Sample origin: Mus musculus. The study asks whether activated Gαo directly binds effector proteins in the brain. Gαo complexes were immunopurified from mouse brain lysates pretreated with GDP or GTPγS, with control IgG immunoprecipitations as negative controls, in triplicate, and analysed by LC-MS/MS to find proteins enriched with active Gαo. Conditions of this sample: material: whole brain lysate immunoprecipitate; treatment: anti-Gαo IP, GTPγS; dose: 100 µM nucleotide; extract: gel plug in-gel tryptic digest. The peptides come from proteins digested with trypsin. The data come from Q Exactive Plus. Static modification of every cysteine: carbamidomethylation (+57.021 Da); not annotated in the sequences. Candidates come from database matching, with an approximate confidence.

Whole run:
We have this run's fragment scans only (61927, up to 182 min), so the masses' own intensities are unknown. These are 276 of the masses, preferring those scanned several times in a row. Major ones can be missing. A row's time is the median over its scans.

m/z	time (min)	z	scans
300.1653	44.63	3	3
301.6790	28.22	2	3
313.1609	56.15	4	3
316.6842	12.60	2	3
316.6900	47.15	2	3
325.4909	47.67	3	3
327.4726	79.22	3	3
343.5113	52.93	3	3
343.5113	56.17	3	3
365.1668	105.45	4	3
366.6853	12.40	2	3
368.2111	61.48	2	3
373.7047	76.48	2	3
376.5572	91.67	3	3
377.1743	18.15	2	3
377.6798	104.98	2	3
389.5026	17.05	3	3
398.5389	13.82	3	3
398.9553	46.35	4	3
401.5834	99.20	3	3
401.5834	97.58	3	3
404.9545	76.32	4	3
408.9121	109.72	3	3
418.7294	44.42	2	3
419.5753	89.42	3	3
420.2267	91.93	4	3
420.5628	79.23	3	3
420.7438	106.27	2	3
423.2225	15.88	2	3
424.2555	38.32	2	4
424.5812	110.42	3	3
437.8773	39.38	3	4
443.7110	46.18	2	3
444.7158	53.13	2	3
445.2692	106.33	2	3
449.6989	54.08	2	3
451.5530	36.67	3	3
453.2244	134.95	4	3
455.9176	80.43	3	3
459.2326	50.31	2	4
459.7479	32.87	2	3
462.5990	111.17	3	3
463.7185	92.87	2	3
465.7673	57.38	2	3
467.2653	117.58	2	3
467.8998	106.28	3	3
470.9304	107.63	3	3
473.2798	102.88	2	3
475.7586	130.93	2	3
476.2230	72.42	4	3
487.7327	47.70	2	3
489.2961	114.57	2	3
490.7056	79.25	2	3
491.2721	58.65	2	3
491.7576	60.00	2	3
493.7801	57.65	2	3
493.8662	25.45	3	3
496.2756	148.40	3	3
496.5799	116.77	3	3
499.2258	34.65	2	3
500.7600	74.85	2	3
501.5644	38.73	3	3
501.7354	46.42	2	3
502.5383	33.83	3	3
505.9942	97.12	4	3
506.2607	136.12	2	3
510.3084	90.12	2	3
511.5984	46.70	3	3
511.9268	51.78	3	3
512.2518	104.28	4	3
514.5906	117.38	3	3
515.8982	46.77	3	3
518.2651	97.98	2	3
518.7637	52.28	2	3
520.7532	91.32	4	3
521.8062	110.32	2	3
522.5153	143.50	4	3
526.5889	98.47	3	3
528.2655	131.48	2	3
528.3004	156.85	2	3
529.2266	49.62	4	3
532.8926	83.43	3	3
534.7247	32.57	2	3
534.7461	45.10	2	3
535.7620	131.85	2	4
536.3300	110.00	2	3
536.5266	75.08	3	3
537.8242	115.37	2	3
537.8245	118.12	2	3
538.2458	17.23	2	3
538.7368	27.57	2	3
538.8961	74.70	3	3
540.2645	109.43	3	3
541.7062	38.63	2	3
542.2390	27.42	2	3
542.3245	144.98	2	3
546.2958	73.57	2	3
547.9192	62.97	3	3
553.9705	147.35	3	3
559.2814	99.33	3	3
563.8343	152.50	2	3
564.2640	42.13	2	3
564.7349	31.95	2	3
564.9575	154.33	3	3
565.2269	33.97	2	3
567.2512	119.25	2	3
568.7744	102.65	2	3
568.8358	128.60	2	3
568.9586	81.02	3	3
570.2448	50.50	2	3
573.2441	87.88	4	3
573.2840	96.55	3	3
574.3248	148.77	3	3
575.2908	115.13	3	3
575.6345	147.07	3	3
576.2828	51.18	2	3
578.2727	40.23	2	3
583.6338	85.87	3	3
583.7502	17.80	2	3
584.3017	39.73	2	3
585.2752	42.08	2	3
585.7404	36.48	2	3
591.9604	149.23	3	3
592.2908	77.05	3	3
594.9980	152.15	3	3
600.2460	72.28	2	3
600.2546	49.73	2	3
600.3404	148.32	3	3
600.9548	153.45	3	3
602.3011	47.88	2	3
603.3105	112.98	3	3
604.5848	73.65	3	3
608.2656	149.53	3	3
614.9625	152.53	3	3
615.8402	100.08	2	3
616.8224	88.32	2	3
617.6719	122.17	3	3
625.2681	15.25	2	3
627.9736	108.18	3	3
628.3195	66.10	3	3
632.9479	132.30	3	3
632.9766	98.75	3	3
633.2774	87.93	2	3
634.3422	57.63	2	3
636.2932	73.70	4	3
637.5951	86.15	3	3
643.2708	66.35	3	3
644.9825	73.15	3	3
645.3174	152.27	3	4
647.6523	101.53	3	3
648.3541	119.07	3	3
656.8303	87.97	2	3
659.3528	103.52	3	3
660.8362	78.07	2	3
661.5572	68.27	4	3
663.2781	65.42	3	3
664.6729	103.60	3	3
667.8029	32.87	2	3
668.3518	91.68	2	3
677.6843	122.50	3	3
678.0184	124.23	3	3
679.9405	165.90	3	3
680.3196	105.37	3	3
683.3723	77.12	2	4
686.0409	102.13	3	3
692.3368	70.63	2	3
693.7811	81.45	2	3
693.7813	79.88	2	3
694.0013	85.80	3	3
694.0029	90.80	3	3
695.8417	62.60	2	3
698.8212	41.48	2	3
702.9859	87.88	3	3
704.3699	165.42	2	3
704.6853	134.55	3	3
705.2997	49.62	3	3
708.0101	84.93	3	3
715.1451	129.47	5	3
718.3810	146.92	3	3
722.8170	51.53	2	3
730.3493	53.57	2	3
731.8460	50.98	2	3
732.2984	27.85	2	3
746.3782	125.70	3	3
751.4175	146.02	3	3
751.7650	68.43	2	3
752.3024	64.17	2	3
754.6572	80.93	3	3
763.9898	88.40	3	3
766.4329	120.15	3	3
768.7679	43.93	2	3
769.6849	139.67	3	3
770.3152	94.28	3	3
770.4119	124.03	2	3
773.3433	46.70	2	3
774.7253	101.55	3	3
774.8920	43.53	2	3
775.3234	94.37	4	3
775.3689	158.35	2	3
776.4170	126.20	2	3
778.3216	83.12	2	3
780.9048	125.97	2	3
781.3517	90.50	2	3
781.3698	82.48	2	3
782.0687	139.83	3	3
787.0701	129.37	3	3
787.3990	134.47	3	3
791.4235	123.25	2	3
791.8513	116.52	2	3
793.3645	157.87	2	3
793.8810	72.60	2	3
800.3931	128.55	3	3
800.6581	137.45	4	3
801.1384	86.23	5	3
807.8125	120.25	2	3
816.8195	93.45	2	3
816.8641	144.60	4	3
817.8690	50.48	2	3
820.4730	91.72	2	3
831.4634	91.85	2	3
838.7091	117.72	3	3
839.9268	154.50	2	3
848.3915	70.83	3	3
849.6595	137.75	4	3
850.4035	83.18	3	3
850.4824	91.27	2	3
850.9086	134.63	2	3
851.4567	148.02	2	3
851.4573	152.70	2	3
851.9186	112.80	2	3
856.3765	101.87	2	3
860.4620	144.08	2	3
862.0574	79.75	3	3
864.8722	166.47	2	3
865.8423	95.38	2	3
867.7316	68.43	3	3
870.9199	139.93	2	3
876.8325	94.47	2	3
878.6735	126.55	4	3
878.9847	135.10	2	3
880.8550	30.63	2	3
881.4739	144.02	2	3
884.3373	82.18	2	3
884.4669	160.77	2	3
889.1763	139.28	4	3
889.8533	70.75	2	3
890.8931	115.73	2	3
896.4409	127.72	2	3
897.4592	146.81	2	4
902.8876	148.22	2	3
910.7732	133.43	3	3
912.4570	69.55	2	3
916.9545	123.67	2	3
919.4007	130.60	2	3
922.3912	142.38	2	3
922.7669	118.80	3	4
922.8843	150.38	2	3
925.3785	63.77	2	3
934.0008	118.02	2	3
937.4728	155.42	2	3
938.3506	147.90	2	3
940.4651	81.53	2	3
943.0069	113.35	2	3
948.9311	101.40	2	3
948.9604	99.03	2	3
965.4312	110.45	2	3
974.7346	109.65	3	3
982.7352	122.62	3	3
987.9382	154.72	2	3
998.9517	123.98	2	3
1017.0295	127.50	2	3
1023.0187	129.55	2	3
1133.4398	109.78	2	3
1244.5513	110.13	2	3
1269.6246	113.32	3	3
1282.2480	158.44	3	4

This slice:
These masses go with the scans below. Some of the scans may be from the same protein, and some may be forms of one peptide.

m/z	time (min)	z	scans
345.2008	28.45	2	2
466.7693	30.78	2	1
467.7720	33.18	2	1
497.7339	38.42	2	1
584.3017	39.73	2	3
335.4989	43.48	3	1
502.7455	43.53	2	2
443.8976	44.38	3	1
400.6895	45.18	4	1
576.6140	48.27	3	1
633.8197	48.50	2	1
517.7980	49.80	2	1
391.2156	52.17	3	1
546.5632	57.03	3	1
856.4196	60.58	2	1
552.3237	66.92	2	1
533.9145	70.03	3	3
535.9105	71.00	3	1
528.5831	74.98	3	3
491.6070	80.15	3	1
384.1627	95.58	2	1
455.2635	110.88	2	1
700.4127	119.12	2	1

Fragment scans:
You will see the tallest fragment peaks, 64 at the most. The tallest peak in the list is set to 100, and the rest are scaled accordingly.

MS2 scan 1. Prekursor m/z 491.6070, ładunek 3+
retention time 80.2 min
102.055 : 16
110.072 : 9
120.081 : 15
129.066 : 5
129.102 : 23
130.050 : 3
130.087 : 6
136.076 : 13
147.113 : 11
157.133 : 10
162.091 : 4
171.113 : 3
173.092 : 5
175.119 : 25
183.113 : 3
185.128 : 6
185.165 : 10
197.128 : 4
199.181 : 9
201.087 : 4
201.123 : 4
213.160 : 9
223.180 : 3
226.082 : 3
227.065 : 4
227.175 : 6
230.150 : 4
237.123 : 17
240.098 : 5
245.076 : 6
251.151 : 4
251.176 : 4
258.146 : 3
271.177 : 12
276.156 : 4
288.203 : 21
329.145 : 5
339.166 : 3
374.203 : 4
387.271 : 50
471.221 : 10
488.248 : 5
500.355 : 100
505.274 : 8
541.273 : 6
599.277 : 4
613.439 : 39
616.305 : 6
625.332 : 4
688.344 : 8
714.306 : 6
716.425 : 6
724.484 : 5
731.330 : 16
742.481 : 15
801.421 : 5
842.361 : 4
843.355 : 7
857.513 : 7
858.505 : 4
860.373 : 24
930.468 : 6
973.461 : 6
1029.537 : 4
Peaks accounted for:
175.119 y1+ +R
288.203 y2+ +I
387.271 y3+ +V
500.355 y4+ +L
613.439 y5+ +I
742.481 y6+ +E
857.513 y7+ +D
230.150 b2+ +KT
374.203 b4+ +SG
488.248 b5+ +N
616.305 b6+ +Q
731.330 b7+ +D
860.373 b8+ +E
973.461 b9+ +I
271.177 y2-NH3+
471.221 b5-NH3+
599.277 b6-NH3+
714.306 b7-NH3+
842.361 b8-H2O+
843.355 b8-NH3+
185.165 int. LV-CO
199.181 int. IL-CO
213.160 int. LV
227.065 int. DE-H2O
227.175 int. IL
245.076 int. DE
102.055 imm E
Proposed peptide: KTSGNQDEILVIR, probability 99%
From: Dynamin-1 (Dnm1, P39053)

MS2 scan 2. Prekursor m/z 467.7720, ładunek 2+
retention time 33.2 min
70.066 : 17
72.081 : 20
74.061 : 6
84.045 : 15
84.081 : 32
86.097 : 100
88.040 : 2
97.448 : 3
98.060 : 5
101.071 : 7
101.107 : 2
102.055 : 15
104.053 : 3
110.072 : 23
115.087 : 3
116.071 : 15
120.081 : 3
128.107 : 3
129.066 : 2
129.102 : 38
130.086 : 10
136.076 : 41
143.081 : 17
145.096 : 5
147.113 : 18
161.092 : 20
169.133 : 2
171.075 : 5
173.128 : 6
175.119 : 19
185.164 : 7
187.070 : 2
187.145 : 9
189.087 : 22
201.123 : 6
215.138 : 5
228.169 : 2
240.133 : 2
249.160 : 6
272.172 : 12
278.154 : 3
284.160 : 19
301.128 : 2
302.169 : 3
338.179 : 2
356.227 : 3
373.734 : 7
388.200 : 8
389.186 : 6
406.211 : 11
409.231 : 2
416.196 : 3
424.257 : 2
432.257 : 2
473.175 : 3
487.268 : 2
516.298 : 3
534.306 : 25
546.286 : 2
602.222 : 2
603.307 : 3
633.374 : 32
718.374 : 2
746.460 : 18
Peaks accounted for:
147.113 y1+ +K
278.154 y2+ +M
406.211 y3+ +Q
534.306 y4+ +K
633.374 y5+ +V
746.460 y6+ +I
373.734 y6++
424.257 y7++ +T
189.087 b2+ +ST
302.169 b3+ +I
129.102 y1-H2O+
130.086 y1-NH3+
388.200 y3-H2O+
389.186 y3-NH3+
516.298 y4-H2O+
171.075 b2-H2O+
284.160 b3-H2O+
161.092 a2+
187.145 int. TI-CO
215.138 int. TI
228.169 int. VK
356.227 int. VKQ
487.268 int. VKQM
72.081 imm V
74.061 imm T
84.045 imm Q-NH3
84.081 imm K-NH3
86.097 imm L/I
101.071 imm Q
101.107 imm K
104.053 imm M
Proposed peptide: STIVKQMK, probability 99%
From: Guanine nucleotide-binding protein G(o) subunit alpha (Gnao1, P18872) (or a close relative)

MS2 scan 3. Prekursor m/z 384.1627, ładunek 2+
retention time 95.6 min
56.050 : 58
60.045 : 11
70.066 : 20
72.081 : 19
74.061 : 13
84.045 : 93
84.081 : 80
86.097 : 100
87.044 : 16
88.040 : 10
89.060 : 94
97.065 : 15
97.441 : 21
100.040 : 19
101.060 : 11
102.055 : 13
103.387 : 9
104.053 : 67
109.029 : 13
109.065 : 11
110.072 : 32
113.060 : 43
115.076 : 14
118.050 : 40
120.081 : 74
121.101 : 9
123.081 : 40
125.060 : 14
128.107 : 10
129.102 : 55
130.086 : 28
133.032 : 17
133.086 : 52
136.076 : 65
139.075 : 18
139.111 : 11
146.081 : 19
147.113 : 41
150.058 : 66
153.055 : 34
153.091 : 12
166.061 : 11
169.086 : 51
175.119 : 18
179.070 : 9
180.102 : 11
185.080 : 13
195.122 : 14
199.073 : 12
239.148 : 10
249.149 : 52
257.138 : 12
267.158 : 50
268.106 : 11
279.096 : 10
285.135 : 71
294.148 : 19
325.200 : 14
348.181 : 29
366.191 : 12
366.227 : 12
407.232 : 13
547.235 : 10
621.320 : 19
Peaks accounted for: -
Proposed peptide: no confident match

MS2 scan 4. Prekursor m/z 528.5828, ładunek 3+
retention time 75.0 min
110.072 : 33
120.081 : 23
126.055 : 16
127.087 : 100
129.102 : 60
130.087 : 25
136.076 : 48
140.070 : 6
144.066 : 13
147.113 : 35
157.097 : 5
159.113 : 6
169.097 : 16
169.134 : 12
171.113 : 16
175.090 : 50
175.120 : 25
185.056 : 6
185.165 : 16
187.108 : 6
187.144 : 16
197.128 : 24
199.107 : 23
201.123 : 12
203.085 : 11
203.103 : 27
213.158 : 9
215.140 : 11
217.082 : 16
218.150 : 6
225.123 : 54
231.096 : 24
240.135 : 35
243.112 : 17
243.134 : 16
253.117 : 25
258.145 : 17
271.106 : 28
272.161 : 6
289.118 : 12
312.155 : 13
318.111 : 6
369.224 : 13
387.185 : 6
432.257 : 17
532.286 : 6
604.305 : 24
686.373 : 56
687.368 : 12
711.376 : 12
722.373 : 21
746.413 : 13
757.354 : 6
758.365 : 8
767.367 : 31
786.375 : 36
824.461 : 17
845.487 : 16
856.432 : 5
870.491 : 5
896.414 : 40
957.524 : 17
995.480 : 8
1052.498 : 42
Peaks accounted for:
175.120 y1+ +R
432.257 y3+ +KE
604.305 y5+ +GD
767.367 y6+ +Y
896.414 y7+ +E
995.480 y8+ +V
1052.498 y9+ +G
203.085 b2+ +AM
318.111 b3+ +D
175.090 a2+
272.161 int. TLG
387.185 int. DTLG
136.076 imm Y
Proposed peptide: AMDTLGVEYGDKER, probability 99%
From: Guanine nucleotide-binding protein G(o) subunit alpha (Gnao1, P18872)

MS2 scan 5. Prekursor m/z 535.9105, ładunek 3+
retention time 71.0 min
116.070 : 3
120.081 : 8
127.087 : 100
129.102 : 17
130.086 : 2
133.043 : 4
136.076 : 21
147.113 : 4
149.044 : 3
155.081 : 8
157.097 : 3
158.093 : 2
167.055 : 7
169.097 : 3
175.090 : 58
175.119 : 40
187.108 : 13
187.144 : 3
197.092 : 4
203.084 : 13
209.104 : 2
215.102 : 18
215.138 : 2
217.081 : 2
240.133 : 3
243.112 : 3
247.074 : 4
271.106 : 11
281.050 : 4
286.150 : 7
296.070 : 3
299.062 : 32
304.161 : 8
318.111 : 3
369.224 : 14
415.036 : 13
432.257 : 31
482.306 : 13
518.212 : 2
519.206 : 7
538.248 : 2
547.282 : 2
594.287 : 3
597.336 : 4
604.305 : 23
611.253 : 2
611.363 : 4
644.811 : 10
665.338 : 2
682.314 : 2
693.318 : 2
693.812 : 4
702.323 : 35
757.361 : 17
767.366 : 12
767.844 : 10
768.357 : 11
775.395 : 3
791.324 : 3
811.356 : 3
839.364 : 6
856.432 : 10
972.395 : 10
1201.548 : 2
Relative to scan 4, the neutral mass is about 21.98 Da heavier. Recurring here: that scan's b2+, b3+, y1+, y3+, y5+ and y6+.
Peaks accounted for:
175.119 y1+ +R
304.161 y2+ +E
432.257 y3+ +K
547.282 y4+ +D
604.305 y5+ +G
767.366 y6+ +Y
594.287 y10++
644.811 y11++ +T
702.323 y12++ +D
767.844 y13++ +M
203.084 b2+ +AM
318.111 b3+ +D
839.364 b8+
158.093 y1-NH3+
286.150 y2-H2O+
693.318 y12-H2O++
693.812 y12-NH3++
175.090 a2+
129.102 int. GV-CO
157.097 int. GV
187.144 int. TL-CO
215.138 int. TL
217.081 int. DT
247.074 int. MD
136.076 imm Y
Proposed peptide: AMDTLGVEYGDKER, carrying a sodium ion in place of a proton (+21.982 Da) at an undetermined site, probability 90%
From: Guanine nucleotide-binding protein G(o) subunit alpha (Gnao1, P18872)

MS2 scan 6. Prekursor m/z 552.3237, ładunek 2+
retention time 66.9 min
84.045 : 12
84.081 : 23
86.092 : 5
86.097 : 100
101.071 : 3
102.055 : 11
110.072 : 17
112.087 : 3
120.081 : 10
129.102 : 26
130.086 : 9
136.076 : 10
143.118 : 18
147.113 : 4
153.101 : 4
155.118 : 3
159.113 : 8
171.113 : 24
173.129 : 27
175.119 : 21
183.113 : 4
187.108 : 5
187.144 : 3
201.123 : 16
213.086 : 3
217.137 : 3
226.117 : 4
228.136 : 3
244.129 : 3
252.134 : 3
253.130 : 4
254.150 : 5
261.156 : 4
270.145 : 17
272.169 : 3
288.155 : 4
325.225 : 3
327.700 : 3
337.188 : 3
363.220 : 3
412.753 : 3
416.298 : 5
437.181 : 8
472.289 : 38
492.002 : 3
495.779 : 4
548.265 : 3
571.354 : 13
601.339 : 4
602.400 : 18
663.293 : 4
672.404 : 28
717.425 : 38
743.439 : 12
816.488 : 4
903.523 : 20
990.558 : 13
Peaks accounted for:
175.119 y1+ +R
416.298 y3+ +LK
602.400 y5+ +SV
717.425 y6+ +D
816.488 y7+ +V
903.523 y8+ +S
990.558 y9+ +S
495.779 y9++
201.123 b2+ +LS
288.155 b3+ +S
183.113 b2-H2O+
270.145 b3-H2O+
173.129 a2+
159.113 int. SV-CO
187.108 int. SV
84.081 imm K-NH3
86.097 imm L/I
112.087 imm R-NH3
Proposed peptide: LSSVDSVLKR, probability 99%
From: Nck-associated protein 1 (Nckap1, P28660)

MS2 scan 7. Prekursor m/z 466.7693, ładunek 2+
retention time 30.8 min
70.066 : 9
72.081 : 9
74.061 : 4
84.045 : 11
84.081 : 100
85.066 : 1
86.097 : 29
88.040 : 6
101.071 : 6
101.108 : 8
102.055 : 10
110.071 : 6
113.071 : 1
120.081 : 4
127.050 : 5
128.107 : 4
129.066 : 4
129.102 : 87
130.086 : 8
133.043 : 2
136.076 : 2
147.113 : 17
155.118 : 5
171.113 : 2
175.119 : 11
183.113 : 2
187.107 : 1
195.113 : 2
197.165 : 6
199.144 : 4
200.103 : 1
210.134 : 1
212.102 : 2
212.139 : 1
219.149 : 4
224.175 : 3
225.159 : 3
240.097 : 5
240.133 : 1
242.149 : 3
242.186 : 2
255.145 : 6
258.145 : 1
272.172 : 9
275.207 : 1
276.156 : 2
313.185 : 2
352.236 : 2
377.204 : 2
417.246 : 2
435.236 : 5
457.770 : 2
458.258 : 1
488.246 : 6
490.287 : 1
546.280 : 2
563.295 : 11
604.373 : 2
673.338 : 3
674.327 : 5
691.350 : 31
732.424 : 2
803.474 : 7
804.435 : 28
Peaks accounted for:
175.119 y1+ +R
272.172 y2+ +P
435.236 y3+ +Y
563.295 y4+ +Q
691.350 y5+ +Q
804.435 y6+ +L
242.186 b2+ +KL
255.145 y2-NH3+
674.327 y5-NH3+
224.175 b2-H2O+
225.159 b2-NH3+
352.236 b3-H2O+
101.108 a1+
458.258 precursor-NH3++
70.066 imm P
84.045 imm Q-NH3
84.081 imm K-NH3
86.097 imm L/I
101.071 imm Q
136.076 imm Y
Proposed peptide: KLQQYPR, probability 99%
From: Dynamin-1 (Dnm1, P39053)

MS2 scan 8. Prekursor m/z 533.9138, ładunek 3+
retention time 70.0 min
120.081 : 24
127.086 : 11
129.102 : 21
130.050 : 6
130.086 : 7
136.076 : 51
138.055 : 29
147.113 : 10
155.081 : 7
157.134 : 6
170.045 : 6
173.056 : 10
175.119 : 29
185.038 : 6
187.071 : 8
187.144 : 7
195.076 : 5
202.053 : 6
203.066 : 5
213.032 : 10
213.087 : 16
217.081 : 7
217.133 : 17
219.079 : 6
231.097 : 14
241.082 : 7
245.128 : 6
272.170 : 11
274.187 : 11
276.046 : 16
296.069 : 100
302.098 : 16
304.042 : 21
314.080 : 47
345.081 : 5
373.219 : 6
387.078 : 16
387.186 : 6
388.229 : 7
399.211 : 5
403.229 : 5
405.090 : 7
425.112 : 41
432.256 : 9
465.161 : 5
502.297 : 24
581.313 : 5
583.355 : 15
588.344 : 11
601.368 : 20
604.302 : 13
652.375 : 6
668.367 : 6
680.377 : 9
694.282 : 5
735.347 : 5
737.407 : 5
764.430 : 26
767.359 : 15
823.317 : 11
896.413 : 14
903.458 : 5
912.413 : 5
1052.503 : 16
Relative to scan 4, this peptide measures about 15.99 Da heavier. Recurring here: scan 4's y1+, y3+, y5+, y6+, y7+ and y9+. Shifted by that mass: that scan's b2+ to 219.079.
Peaks accounted for:
175.119 y1+ +R
432.256 y3+ +KE
604.302 y5+ +GD
767.359 y6+ +Y
896.413 y7+ +E
1052.503 y9+ +GV
219.079 b2+ +AM[+15.9949]
155.081 b2-CH4SO+
136.076 imm Y
Proposed peptide: AM[+15.9949]DTLGVEYGDKER, probability 99%
From: Guanine nucleotide-binding protein G(o) subunit alpha (Gnao1, P18872)

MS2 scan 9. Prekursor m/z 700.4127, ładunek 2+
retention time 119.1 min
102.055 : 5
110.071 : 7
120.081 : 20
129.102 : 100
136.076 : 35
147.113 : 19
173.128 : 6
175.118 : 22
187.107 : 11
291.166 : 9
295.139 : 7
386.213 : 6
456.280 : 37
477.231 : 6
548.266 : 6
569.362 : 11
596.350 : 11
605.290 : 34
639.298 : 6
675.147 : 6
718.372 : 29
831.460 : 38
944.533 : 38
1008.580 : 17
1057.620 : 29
Peaks accounted for:
147.113 y1+ +K
291.166 y3+ +SG
477.231 y5+ +GE
548.266 y6+ +A
605.290 y7+ +G
718.372 y8+ +L
831.460 y9+ +L
944.533 y10+ +L
1057.620 y11+ +L
456.280 b4+
569.362 b5+ +L
129.102 y1-H2O+
187.107 a2+
102.055 imm E
Proposed peptide: DVKLLLLGAGESGK, probability 99%
From: Guanine nucleotide-binding protein G(o) subunit alpha (Gnao1, P18872)

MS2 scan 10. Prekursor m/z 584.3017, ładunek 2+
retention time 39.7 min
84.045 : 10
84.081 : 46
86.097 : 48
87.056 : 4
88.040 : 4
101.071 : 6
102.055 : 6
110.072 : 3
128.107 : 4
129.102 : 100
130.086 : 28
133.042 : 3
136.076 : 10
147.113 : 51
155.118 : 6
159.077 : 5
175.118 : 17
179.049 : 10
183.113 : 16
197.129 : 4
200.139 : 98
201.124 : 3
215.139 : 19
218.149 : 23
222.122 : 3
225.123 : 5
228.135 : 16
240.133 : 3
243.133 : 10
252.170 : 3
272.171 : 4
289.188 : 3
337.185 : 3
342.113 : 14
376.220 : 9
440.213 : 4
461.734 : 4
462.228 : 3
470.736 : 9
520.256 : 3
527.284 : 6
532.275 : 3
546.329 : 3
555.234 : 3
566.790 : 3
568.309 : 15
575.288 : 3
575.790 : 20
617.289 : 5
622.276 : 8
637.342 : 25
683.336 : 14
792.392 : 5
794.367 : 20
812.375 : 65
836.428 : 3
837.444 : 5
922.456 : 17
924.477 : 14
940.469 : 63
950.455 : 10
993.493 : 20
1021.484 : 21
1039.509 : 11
Peaks accounted for:
147.113 y1+ +K
218.149 y2+ +A
289.188 y3+ +A
376.220 y4+ +S
546.329 y6+ +GI
683.336 y7+ +D[+21.9819]
812.375 y8+ +E
940.469 y9+ +K
470.736 y9++
527.284 y10++ +L
228.135 b2+ +NL
622.276 b5+ +KED[+21.9819]
792.392 b7+ +GI
440.213 b8++ +S
950.455 b9+ +A
1021.484 b10+ +A
129.102 y1-H2O+
130.086 y1-NH3+
201.124 y2-NH3+
794.367 y8-H2O+
922.456 y9-H2O+
461.734 y9-H2O++
462.228 y9-NH3++
87.056 a1+
200.139 a2+
993.493 a10+
575.288 precursor-H2O++
575.790 precursor-NH3++
159.077 int. SA
84.045 imm E-H2O
84.081 imm K-NH3
86.097 imm L/I
102.055 imm E
Proposed peptide: NLKEDGISAAK + a sodium ion in place of a proton (+21.982 Da) (site open), probability 90%
From: Guanine nucleotide-binding protein G(o) subunit alpha (Gnao1, P18872)

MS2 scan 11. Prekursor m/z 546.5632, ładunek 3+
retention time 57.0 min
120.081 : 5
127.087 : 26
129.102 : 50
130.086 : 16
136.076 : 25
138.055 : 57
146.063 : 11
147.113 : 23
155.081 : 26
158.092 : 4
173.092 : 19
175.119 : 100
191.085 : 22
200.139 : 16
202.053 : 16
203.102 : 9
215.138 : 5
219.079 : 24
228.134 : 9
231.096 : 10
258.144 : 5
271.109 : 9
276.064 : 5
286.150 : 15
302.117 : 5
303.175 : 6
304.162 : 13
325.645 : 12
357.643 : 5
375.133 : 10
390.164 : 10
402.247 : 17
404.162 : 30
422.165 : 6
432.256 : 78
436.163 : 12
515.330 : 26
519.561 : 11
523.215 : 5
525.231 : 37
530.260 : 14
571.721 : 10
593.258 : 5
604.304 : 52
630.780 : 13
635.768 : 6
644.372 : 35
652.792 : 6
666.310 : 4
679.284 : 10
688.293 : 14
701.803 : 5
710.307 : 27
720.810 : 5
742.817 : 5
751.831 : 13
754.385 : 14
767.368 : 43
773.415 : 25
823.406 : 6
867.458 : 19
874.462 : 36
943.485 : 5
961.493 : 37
Against scan 8, this peptide measures about 37.95 Da heavier. Recurring here: that scan's b2+, y1+, y3+, y5+ and y6+.
Peaks accounted for:
175.119 y1+ +R
304.162 y2+ +E
432.256 y3+ +K
604.304 y5+ +GD
767.368 y6+ +Y
652.792 y11++
710.307 y12++ +D
219.079 b2+ +AM[+15.9949]
158.092 y1-NH3+
286.150 y2-H2O+
530.260 y4-NH3+
593.258 y10-H2O++
155.081 b2-CH4SO+
191.085 a2+
525.231 precursor-CH4SO+++
136.076 imm Y
Proposed peptide: AM[+15.9949]DTLGVEYGDKER with a calcium ion in place of two protons (+37.947 Da); the site is not settled, probability 90%
From: Guanine nucleotide-binding protein G(o) subunit alpha (Gnao1, P18872)

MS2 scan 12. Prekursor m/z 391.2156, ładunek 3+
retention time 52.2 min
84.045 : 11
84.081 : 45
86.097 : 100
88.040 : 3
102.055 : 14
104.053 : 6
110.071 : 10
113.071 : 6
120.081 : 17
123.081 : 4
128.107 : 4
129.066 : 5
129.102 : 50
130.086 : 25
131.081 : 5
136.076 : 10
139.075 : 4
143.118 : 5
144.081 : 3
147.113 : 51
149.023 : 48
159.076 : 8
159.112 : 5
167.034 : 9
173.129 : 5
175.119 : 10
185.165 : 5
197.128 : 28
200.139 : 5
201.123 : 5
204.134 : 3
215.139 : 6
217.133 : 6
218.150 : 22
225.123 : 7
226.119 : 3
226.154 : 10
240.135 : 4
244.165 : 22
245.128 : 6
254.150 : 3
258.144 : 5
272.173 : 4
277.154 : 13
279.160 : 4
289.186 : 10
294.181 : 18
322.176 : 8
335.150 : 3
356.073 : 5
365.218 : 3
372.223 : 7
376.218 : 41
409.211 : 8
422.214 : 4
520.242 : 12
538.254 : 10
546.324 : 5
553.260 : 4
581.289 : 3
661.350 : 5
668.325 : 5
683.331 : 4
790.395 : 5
Relative to scan 10, this peptide measures about 4.04 Da heavier. Shared peaks include that scan's y1+, y2+, y3+, y4+ and y6+.
Peaks accounted for:
147.113 y1+ +K
218.150 y2+ +A
289.186 y3+ +A
376.218 y4+ +S
546.324 y6+ +GI
661.350 y7+ +D
790.395 y8+ +E
254.150 b2+ +[+26.0157]-NL
683.331 b6+
129.102 y1-H2O+
130.086 y1-NH3+
200.139 y2-H2O+
201.123 y2-NH3+
322.176 y7-H2O++
365.218 b3-NH3+
113.071 a1+
226.154 a2+
240.135 int. GIS-H2O
258.144 int. GIS
84.045 imm E-H2O
84.081 imm K-NH3
86.097 imm L/I
88.040 imm D
102.055 imm E
Proposed peptide: [+26.0157]-NLKEDGISAAK, probability 85%; or another sequence or form, probability 15%
From: Guanine nucleotide-binding protein G(o) subunit alpha (Gnao1, P18872)

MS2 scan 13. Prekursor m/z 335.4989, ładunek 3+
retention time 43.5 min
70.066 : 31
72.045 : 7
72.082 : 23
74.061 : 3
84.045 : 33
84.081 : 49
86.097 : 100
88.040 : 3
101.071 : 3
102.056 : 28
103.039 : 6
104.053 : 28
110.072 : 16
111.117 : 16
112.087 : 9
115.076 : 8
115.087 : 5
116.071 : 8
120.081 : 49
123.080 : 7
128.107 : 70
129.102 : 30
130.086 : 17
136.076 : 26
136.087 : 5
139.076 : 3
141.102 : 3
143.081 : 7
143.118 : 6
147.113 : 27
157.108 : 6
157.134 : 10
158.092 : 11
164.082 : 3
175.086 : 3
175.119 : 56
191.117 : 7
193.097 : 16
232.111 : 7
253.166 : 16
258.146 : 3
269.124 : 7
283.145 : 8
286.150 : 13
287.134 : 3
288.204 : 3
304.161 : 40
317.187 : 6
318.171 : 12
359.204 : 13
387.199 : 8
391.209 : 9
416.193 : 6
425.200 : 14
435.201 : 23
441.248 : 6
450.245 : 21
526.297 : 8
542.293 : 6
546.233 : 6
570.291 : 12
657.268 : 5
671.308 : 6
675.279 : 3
Peaks accounted for:
175.119 y1+ +R
304.161 y2+ +E
435.201 y3+ +M
425.200 y6++ +REE
441.248 b3+ +[+42.0106]-LRE
570.291 b4+ +E
157.108 y1-H2O+
158.092 y1-NH3+
286.150 y2-H2O+
287.134 y2-NH3+
546.233 y4-H2O+
675.279 y5-H2O+
416.193 y6-H2O++
128.107 a1+
542.293 a4+
84.045 imm E-H2O
86.097 imm L/I
102.056 imm E
104.053 imm M
112.087 imm R-NH3
Proposed peptide: [+42.0106]-LREEMER, probability 90%
From: Dynamin-1 (Dnm1, P39053) (or a close relative)

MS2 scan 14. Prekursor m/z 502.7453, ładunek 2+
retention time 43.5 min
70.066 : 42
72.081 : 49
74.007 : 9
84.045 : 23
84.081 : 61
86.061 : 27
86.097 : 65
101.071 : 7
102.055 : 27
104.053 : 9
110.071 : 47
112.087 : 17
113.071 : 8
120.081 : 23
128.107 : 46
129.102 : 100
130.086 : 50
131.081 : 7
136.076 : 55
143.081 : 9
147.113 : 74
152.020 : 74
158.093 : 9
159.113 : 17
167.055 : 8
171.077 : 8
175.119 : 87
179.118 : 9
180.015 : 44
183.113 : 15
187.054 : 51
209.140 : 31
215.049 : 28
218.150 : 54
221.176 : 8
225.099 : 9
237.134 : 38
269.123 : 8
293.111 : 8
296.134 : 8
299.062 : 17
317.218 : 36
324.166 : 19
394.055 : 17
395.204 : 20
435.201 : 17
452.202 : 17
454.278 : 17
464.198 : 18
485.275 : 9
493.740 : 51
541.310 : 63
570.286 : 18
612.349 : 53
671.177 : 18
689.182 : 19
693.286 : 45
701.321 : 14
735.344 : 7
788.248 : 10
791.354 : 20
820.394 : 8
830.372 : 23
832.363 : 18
The same neutral mass as scan 13, in a different charge state and at about the same time. Recurring here: scan 13's b4+, y1+ and y3+.
Peaks accounted for:
175.119 y1+ +R
435.201 y3+ +ME
693.286 y5+ +EE
570.286 b4+
701.321 b5+ +M
830.372 b6+ +E
158.093 y1-NH3+
832.363 y6-NH3+
128.107 a1+
493.740 precursor-H2O++
84.045 imm E-H2O
86.097 imm L/I
102.055 imm E
104.053 imm M
112.087 imm R-NH3
Proposed peptide: [+42.0106]-LREEMER, probability 65%; or another sequence or form, probability 35%
From: Dynamin-1 (Dnm1, P39053) (or a close relative), if the peptide is right

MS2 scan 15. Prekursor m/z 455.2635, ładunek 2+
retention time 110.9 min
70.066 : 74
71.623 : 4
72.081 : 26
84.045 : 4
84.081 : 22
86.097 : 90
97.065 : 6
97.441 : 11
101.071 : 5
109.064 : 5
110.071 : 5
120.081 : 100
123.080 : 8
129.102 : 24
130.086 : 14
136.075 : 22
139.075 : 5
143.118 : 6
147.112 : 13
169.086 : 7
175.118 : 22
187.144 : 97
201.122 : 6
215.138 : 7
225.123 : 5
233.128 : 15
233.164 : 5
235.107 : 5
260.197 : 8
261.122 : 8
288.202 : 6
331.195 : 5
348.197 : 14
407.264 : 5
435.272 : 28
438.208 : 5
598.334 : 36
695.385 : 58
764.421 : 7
Peaks accounted for:
175.118 y1+ +R
288.202 y2+ +I
435.272 y3+ +F
598.334 y4+ +Y
695.385 y5+ +P
348.197 y5++
215.138 b2+ +TL
187.144 a2+
233.128 int. PY-CO
261.122 int. PY
70.066 imm P
86.097 imm L/I
120.081 imm F
136.075 imm Y
Proposed peptide: TLPYFIR, probability 98%
From: Exportin-6 (Xpo6, Q924Z6)

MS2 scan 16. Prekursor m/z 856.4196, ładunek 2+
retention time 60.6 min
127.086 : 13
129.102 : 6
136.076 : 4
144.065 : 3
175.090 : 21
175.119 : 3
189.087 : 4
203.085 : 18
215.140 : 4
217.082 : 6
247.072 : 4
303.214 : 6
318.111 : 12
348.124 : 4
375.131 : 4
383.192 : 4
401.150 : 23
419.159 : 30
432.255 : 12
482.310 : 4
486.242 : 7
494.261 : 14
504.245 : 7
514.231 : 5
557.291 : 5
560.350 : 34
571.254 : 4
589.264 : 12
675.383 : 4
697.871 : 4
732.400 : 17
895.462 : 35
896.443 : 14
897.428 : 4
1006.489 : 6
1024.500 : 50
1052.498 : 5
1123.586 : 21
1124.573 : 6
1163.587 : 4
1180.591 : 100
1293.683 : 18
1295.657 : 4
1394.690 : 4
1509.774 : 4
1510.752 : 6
Compared with scan 4, the neutral mass is about 128.10 Da heavier. Shared peaks include scan 4's b2+ and b3+. Shifted by that mass: that scan's y1+ to 303.214 (y2+ here), y3+ to 560.350 (y4+ here), y5+ to 732.400 (y6+ here), y6+ to 895.462 (y7+ here), y7+ to 1024.500 (y8+ here).
Peaks accounted for:
303.214 y2+ +RK
432.255 y3+ +E
560.350 y4+ +K
675.383 y5+ +D
732.400 y6+ +G
895.462 y7+ +Y
1024.500 y8+ +E
1123.586 y9+ +V
1180.591 y10+ +G
1293.683 y11+ +L
697.871 y12++ +T
203.085 b2+ +AM
318.111 b3+ +D
419.159 b4+ +T
589.264 b6+ +LG
129.102 y1-H2O+
1006.489 y8-H2O+
504.245 y8-NH3++
401.150 b4-H2O+
514.231 b5-H2O+
571.254 b6-H2O+
175.090 a2+
189.087 int. DT-CO
215.140 int. TL
217.082 int. DT
348.124 int. MDT
136.076 imm Y
Proposed peptide: AMDTLGVEYGDKERK, probability 99%
From: Guanine nucleotide-binding protein G(o) subunit alpha (Gnao1, P18872)

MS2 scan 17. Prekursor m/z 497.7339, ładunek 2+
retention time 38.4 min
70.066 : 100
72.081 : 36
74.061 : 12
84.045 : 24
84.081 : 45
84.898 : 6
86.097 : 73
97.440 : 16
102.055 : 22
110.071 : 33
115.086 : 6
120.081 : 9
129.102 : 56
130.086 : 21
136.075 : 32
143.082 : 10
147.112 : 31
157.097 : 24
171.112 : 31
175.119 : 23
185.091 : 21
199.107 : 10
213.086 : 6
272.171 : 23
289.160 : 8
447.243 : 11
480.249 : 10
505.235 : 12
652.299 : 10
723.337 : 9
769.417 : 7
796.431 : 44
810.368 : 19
Peaks accounted for:
175.119 y1+ +R
289.160 y2+ +N
505.235 y4+ +SE
652.299 y5+ +F
723.337 y6+ +A
810.368 y7+ +S
185.091 b2+ +SP
157.097 a2+
70.066 imm P
84.045 imm E-H2O
102.055 imm E
120.081 imm F
Proposed peptide: SPSAFSENR, probability 99%
From: Rab11 family-interacting protein 2 (Rab11fip2, G3XA57)

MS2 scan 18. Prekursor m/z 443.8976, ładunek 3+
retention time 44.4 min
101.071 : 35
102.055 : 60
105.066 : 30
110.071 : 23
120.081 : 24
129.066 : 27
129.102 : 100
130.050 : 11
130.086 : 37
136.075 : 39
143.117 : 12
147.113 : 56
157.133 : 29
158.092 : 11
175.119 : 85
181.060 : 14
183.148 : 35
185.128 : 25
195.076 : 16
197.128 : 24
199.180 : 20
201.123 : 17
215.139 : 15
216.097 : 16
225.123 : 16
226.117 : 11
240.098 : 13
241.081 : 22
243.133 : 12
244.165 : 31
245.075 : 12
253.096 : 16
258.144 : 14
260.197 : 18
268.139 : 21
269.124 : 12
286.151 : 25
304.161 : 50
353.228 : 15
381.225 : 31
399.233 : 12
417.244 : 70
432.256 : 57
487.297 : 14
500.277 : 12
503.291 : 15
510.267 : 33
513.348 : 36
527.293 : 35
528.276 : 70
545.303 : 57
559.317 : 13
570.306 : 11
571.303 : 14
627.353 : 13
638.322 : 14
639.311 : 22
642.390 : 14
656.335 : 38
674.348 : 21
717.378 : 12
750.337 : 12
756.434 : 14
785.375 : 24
Peaks accounted for:
175.119 y1+ +R
304.161 y2+ +E
417.244 y3+ +L
545.303 y4+ +Q
674.348 y5+ +E
286.151 b2+ +ER
399.233 b3+ +L
528.276 b4+ +E
656.335 b5+ +Q
785.375 b6+ +E
158.092 y1-NH3+
527.293 y4-H2O+
268.139 b2-H2O+
269.124 b2-NH3+
381.225 b3-H2O+
510.267 b4-H2O+
638.322 b5-H2O+
639.311 b5-NH3+
102.055 a1+
215.139 int. LE-CO
225.123 int. LE-H2O
243.133 int. LE
101.071 imm Q
Proposed peptide: ERLEQEQLER, probability 99%
From: Protein enabled homolog (Enah, Q03173)

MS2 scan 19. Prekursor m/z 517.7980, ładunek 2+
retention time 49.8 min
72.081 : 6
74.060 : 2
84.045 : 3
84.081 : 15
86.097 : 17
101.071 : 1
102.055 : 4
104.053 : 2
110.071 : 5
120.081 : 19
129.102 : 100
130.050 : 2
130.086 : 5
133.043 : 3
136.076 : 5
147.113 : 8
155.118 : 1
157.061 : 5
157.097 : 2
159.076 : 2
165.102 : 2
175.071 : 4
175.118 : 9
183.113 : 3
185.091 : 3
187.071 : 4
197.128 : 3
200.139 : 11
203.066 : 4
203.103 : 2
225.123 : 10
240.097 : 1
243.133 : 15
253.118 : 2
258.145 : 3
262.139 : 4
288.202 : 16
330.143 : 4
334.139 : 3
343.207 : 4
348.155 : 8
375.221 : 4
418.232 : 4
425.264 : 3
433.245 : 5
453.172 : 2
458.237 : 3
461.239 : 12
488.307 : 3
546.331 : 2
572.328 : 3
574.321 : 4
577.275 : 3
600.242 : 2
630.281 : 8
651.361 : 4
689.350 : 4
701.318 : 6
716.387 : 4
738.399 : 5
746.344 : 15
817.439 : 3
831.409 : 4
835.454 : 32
Peaks accounted for:
147.113 y1+ +K
262.139 y2+ +D
375.221 y3+ +I
488.307 y4+ +L
651.361 y5+ +Y
738.399 y6+ +S
835.454 y7+ +P
418.232 y7++
200.139 b2+ +AK
129.102 y1-H2O+
130.086 y1-NH3+
817.439 y7-H2O+
183.113 b2-NH3+
330.143 int. PSY-H2O
348.155 int. PSY
461.239 int. PSYL
574.321 int. PSYLI
689.350 int. PSYLID
84.081 imm K-NH3
86.097 imm L/I
136.076 imm Y
Proposed peptide: AKPSYLIDK, probability 99%
From: Nck-associated protein 1 (Nckap1, P28660)

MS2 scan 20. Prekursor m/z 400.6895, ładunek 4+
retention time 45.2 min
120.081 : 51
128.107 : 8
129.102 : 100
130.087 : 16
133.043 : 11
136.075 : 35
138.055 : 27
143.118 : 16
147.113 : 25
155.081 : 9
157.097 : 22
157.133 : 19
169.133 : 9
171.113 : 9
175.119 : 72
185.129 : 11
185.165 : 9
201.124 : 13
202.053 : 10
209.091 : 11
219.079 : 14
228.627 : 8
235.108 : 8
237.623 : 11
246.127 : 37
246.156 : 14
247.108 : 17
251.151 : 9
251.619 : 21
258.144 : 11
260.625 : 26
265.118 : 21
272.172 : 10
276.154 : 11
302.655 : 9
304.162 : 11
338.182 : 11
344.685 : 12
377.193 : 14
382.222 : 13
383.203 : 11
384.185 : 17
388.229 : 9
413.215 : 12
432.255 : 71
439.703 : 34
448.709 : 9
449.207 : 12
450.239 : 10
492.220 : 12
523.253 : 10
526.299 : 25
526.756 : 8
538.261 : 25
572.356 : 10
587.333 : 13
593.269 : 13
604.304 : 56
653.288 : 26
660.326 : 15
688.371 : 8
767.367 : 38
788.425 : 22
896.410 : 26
The same neutral mass as scan 8, in a different charge state, but 25 min earlier. Shared peaks include that scan's b2+, y1+, y3+, y5+, y6+ and y7+.
Peaks accounted for:
175.119 y1+ +R
304.162 y2+ +E
432.255 y3+ +K
604.304 y5+ +GD
302.655 y5++
767.367 y6+ +Y
384.185 y6++
896.410 y7+ +E
448.709 y7++
526.756 y9++ +GV
219.079 b2+ +AM[+15.9949]
439.703 y7-H2O++
155.081 b2-CH4SO+
136.075 imm Y
Proposed peptide: AM[+15.9949]DTLGVEYGDKER, probability 99%
From: Guanine nucleotide-binding protein G(o) subunit alpha (Gnao1, P18872)

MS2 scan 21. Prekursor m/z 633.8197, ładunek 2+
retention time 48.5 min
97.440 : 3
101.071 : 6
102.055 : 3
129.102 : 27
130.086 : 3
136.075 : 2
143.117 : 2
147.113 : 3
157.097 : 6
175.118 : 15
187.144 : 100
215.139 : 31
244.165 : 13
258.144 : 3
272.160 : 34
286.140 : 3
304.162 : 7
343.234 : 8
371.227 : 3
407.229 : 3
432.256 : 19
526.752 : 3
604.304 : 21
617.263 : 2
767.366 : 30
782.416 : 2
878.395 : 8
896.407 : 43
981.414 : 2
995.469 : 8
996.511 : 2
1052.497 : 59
Against scan 4, the neutral mass is about 317.10 Da lighter. Shared peaks include scan 4's y1+, y3+, y5+, y6+, y7+, y8+ and y9+.
Peaks accounted for:
175.118 y1+ +R
304.162 y2+ +E
432.256 y3+ +K
604.304 y5+ +GD
767.366 y6+ +Y
896.407 y7+ +E
995.469 y8+ +V
1052.497 y9+ +G
526.752 y9++
215.139 b2+ +TL
272.160 b3+ +G
371.227 b4+ +V
878.395 y7-H2O+
187.144 a2+
244.165 a3+
343.234 a4+
129.102 int. GV-CO
157.097 int. GV
258.144 int. KE
286.140 int. GVE
102.055 imm E
136.075 imm Y
Proposed peptide: TLGVEYGDKER, probability 99%
From: Guanine nucleotide-binding protein G(o) subunit alpha (Gnao1, P18872)

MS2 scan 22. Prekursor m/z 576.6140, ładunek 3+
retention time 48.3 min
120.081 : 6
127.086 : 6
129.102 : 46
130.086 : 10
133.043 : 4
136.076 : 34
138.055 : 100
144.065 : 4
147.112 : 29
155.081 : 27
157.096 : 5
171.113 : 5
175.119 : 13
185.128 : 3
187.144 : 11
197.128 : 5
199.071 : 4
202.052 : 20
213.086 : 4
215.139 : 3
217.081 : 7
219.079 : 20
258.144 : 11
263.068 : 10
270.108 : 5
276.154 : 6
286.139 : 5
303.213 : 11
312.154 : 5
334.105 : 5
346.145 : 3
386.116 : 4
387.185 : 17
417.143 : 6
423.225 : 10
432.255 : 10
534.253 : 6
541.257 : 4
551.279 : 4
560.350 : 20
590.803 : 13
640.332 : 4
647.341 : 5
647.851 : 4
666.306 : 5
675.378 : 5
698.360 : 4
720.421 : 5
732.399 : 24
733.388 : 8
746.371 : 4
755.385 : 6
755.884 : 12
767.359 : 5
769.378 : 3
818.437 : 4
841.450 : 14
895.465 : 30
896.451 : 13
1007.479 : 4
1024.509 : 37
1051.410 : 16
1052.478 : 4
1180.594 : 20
Relative to scan 16, this peptide measures about 16.00 Da heavier. Recurring here: that scan's y2+, y3+, y4+, y5+, y6+, y7+, y8+ and y10+. Shifted by that mass: scan 16's b2+ to 219.079, b3+ to 334.105.
Peaks accounted for:
147.112 y1+ +K
303.213 y2+ +R
432.255 y3+ +E
560.350 y4+ +K
675.378 y5+ +D
732.399 y6+ +G
895.465 y7+ +Y
1024.509 y8+ +E
1180.594 y10+ +GV
590.803 y10++
647.341 y11++ +L
755.385 y13++ +DT
219.079 b2+ +AM[+15.9949]
334.105 b3+ +D
129.102 y1-H2O+
130.086 y1-NH3+
1007.479 y8-NH3+
746.371 y13-H2O++
155.081 b2-CH4SO+
270.108 b3-CH4SO+
417.143 b4-H2O+
541.257 b6-CH4SO+
640.332 b7-CH4SO+
286.139 int. GVE
387.185 int. DTLG
136.076 imm Y
Proposed peptide: AM[+15.9949]DTLGVEYGDKERK, probability 99%
From: Guanine nucleotide-binding protein G(o) subunit alpha (Gnao1, P18872)

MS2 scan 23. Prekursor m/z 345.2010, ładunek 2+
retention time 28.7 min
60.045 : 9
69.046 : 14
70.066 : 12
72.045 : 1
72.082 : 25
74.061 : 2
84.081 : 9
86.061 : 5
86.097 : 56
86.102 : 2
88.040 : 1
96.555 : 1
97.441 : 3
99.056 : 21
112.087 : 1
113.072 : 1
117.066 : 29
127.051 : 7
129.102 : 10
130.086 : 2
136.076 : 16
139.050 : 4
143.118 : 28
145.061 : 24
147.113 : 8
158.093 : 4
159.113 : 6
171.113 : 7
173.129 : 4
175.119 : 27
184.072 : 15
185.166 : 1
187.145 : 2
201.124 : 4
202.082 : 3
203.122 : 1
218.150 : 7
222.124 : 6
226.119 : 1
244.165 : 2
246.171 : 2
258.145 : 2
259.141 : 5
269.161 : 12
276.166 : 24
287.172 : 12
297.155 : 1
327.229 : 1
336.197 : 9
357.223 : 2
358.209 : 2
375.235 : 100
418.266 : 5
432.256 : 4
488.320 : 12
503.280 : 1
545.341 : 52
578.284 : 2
Peaks accounted for:
175.119 y1+ +R
276.166 y2+ +T
375.235 y3+ +V
488.320 y4+ +I
545.341 y5+ +G
145.061 b2+ +GS
202.082 b3+ +G
158.093 y1-NH3+
259.141 y2-NH3+
357.223 y3-H2O+
358.209 y3-NH3+
127.051 b2-H2O+
184.072 b3-H2O+
297.155 b4-H2O+
117.066 a2+
336.197 precursor-H2O++
143.118 int. GI-CO
171.113 int. GI
173.129 int. VT-CO
201.124 int. VT
258.145 int. SGI
60.045 imm S
72.082 imm V
74.061 imm T
86.097 imm L/I
112.087 imm R-NH3
Proposed peptide: GSGIVTR, probability 99%
From: Dynamin-1 (Dnm1, P39053) (or a close relative)

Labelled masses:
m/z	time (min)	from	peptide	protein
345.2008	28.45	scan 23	GSGIVTR	Dnm1 (or a close relative)
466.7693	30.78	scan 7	KLQQYPR	Dnm1
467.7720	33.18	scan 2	STIVKQMK	Gnao1 (or a close relative)
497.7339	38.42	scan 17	SPSAFSENR	Rab11fip2
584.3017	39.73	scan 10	NLKEDGISAAK with a sodium ion in place of a proton (+21.982 Da) (unlocalised)	Gnao1
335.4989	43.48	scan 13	[+42.0106]-LREEMER	Dnm1 (or a close relative)
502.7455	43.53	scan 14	[+42.0106]-LREEMER (uncertain)	Dnm1 (or a close relative), if the peptide is right
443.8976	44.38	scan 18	ERLEQEQLER	Enah
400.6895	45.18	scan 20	AM[+15.9949]DTLGVEYGDKER	Gnao1
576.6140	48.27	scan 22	AM[+15.9949]DTLGVEYGDKERK	Gnao1
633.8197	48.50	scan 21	TLGVEYGDKER	Gnao1
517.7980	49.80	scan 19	AKPSYLIDK	Nckap1
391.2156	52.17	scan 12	[+26.0157]-NLKEDGISAAK	Gnao1
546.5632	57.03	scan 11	AM[+15.9949]DTLGVEYGDKER + a calcium ion in place of two protons (+37.947 Da) (site open)	Gnao1
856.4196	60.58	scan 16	AMDTLGVEYGDKERK	Gnao1
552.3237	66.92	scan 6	LSSVDSVLKR	Nckap1
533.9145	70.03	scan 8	AM[+15.9949]DTLGVEYGDKER	Gnao1
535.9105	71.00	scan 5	AMDTLGVEYGDKER plus a sodium ion in place of a proton (+21.982 Da), site not determined	Gnao1
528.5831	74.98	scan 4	AMDTLGVEYGDKER	Gnao1
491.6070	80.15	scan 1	KTSGNQDEILVIR	Dnm1
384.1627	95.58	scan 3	unlabelled	-
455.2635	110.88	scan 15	TLPYFIR	Xpo6
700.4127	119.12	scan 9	DVKLLLLGAGESGK	Gnao1

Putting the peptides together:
- Scans 1, 7, 13 and 23: 4 peptides of Dynamin-1 (Dnm1, P39053). These scans cover residues 60-66, 445-458 and 510-522 of its 867 residues. 2 of the peptides could also come from a close relative. Scan 14 may belong here too.
- Scans 2, 4, 5, 8, 9, 10, 11, 12, 16, 20, 21 and 22: 6 peptides of Guanine nucleotide-binding protein G(o) subunit alpha (Gnao1, P18872). These scans cover residues 22-54 and 87-101 of its 354 residues. 1 of the peptides could also come from a close relative.
- Scans 6 and 19: 2 peptides of Nck-associated protein 1 (Nckap1, P28660). These scans cover residues 43-51 and 897-906 of its 1128 residues.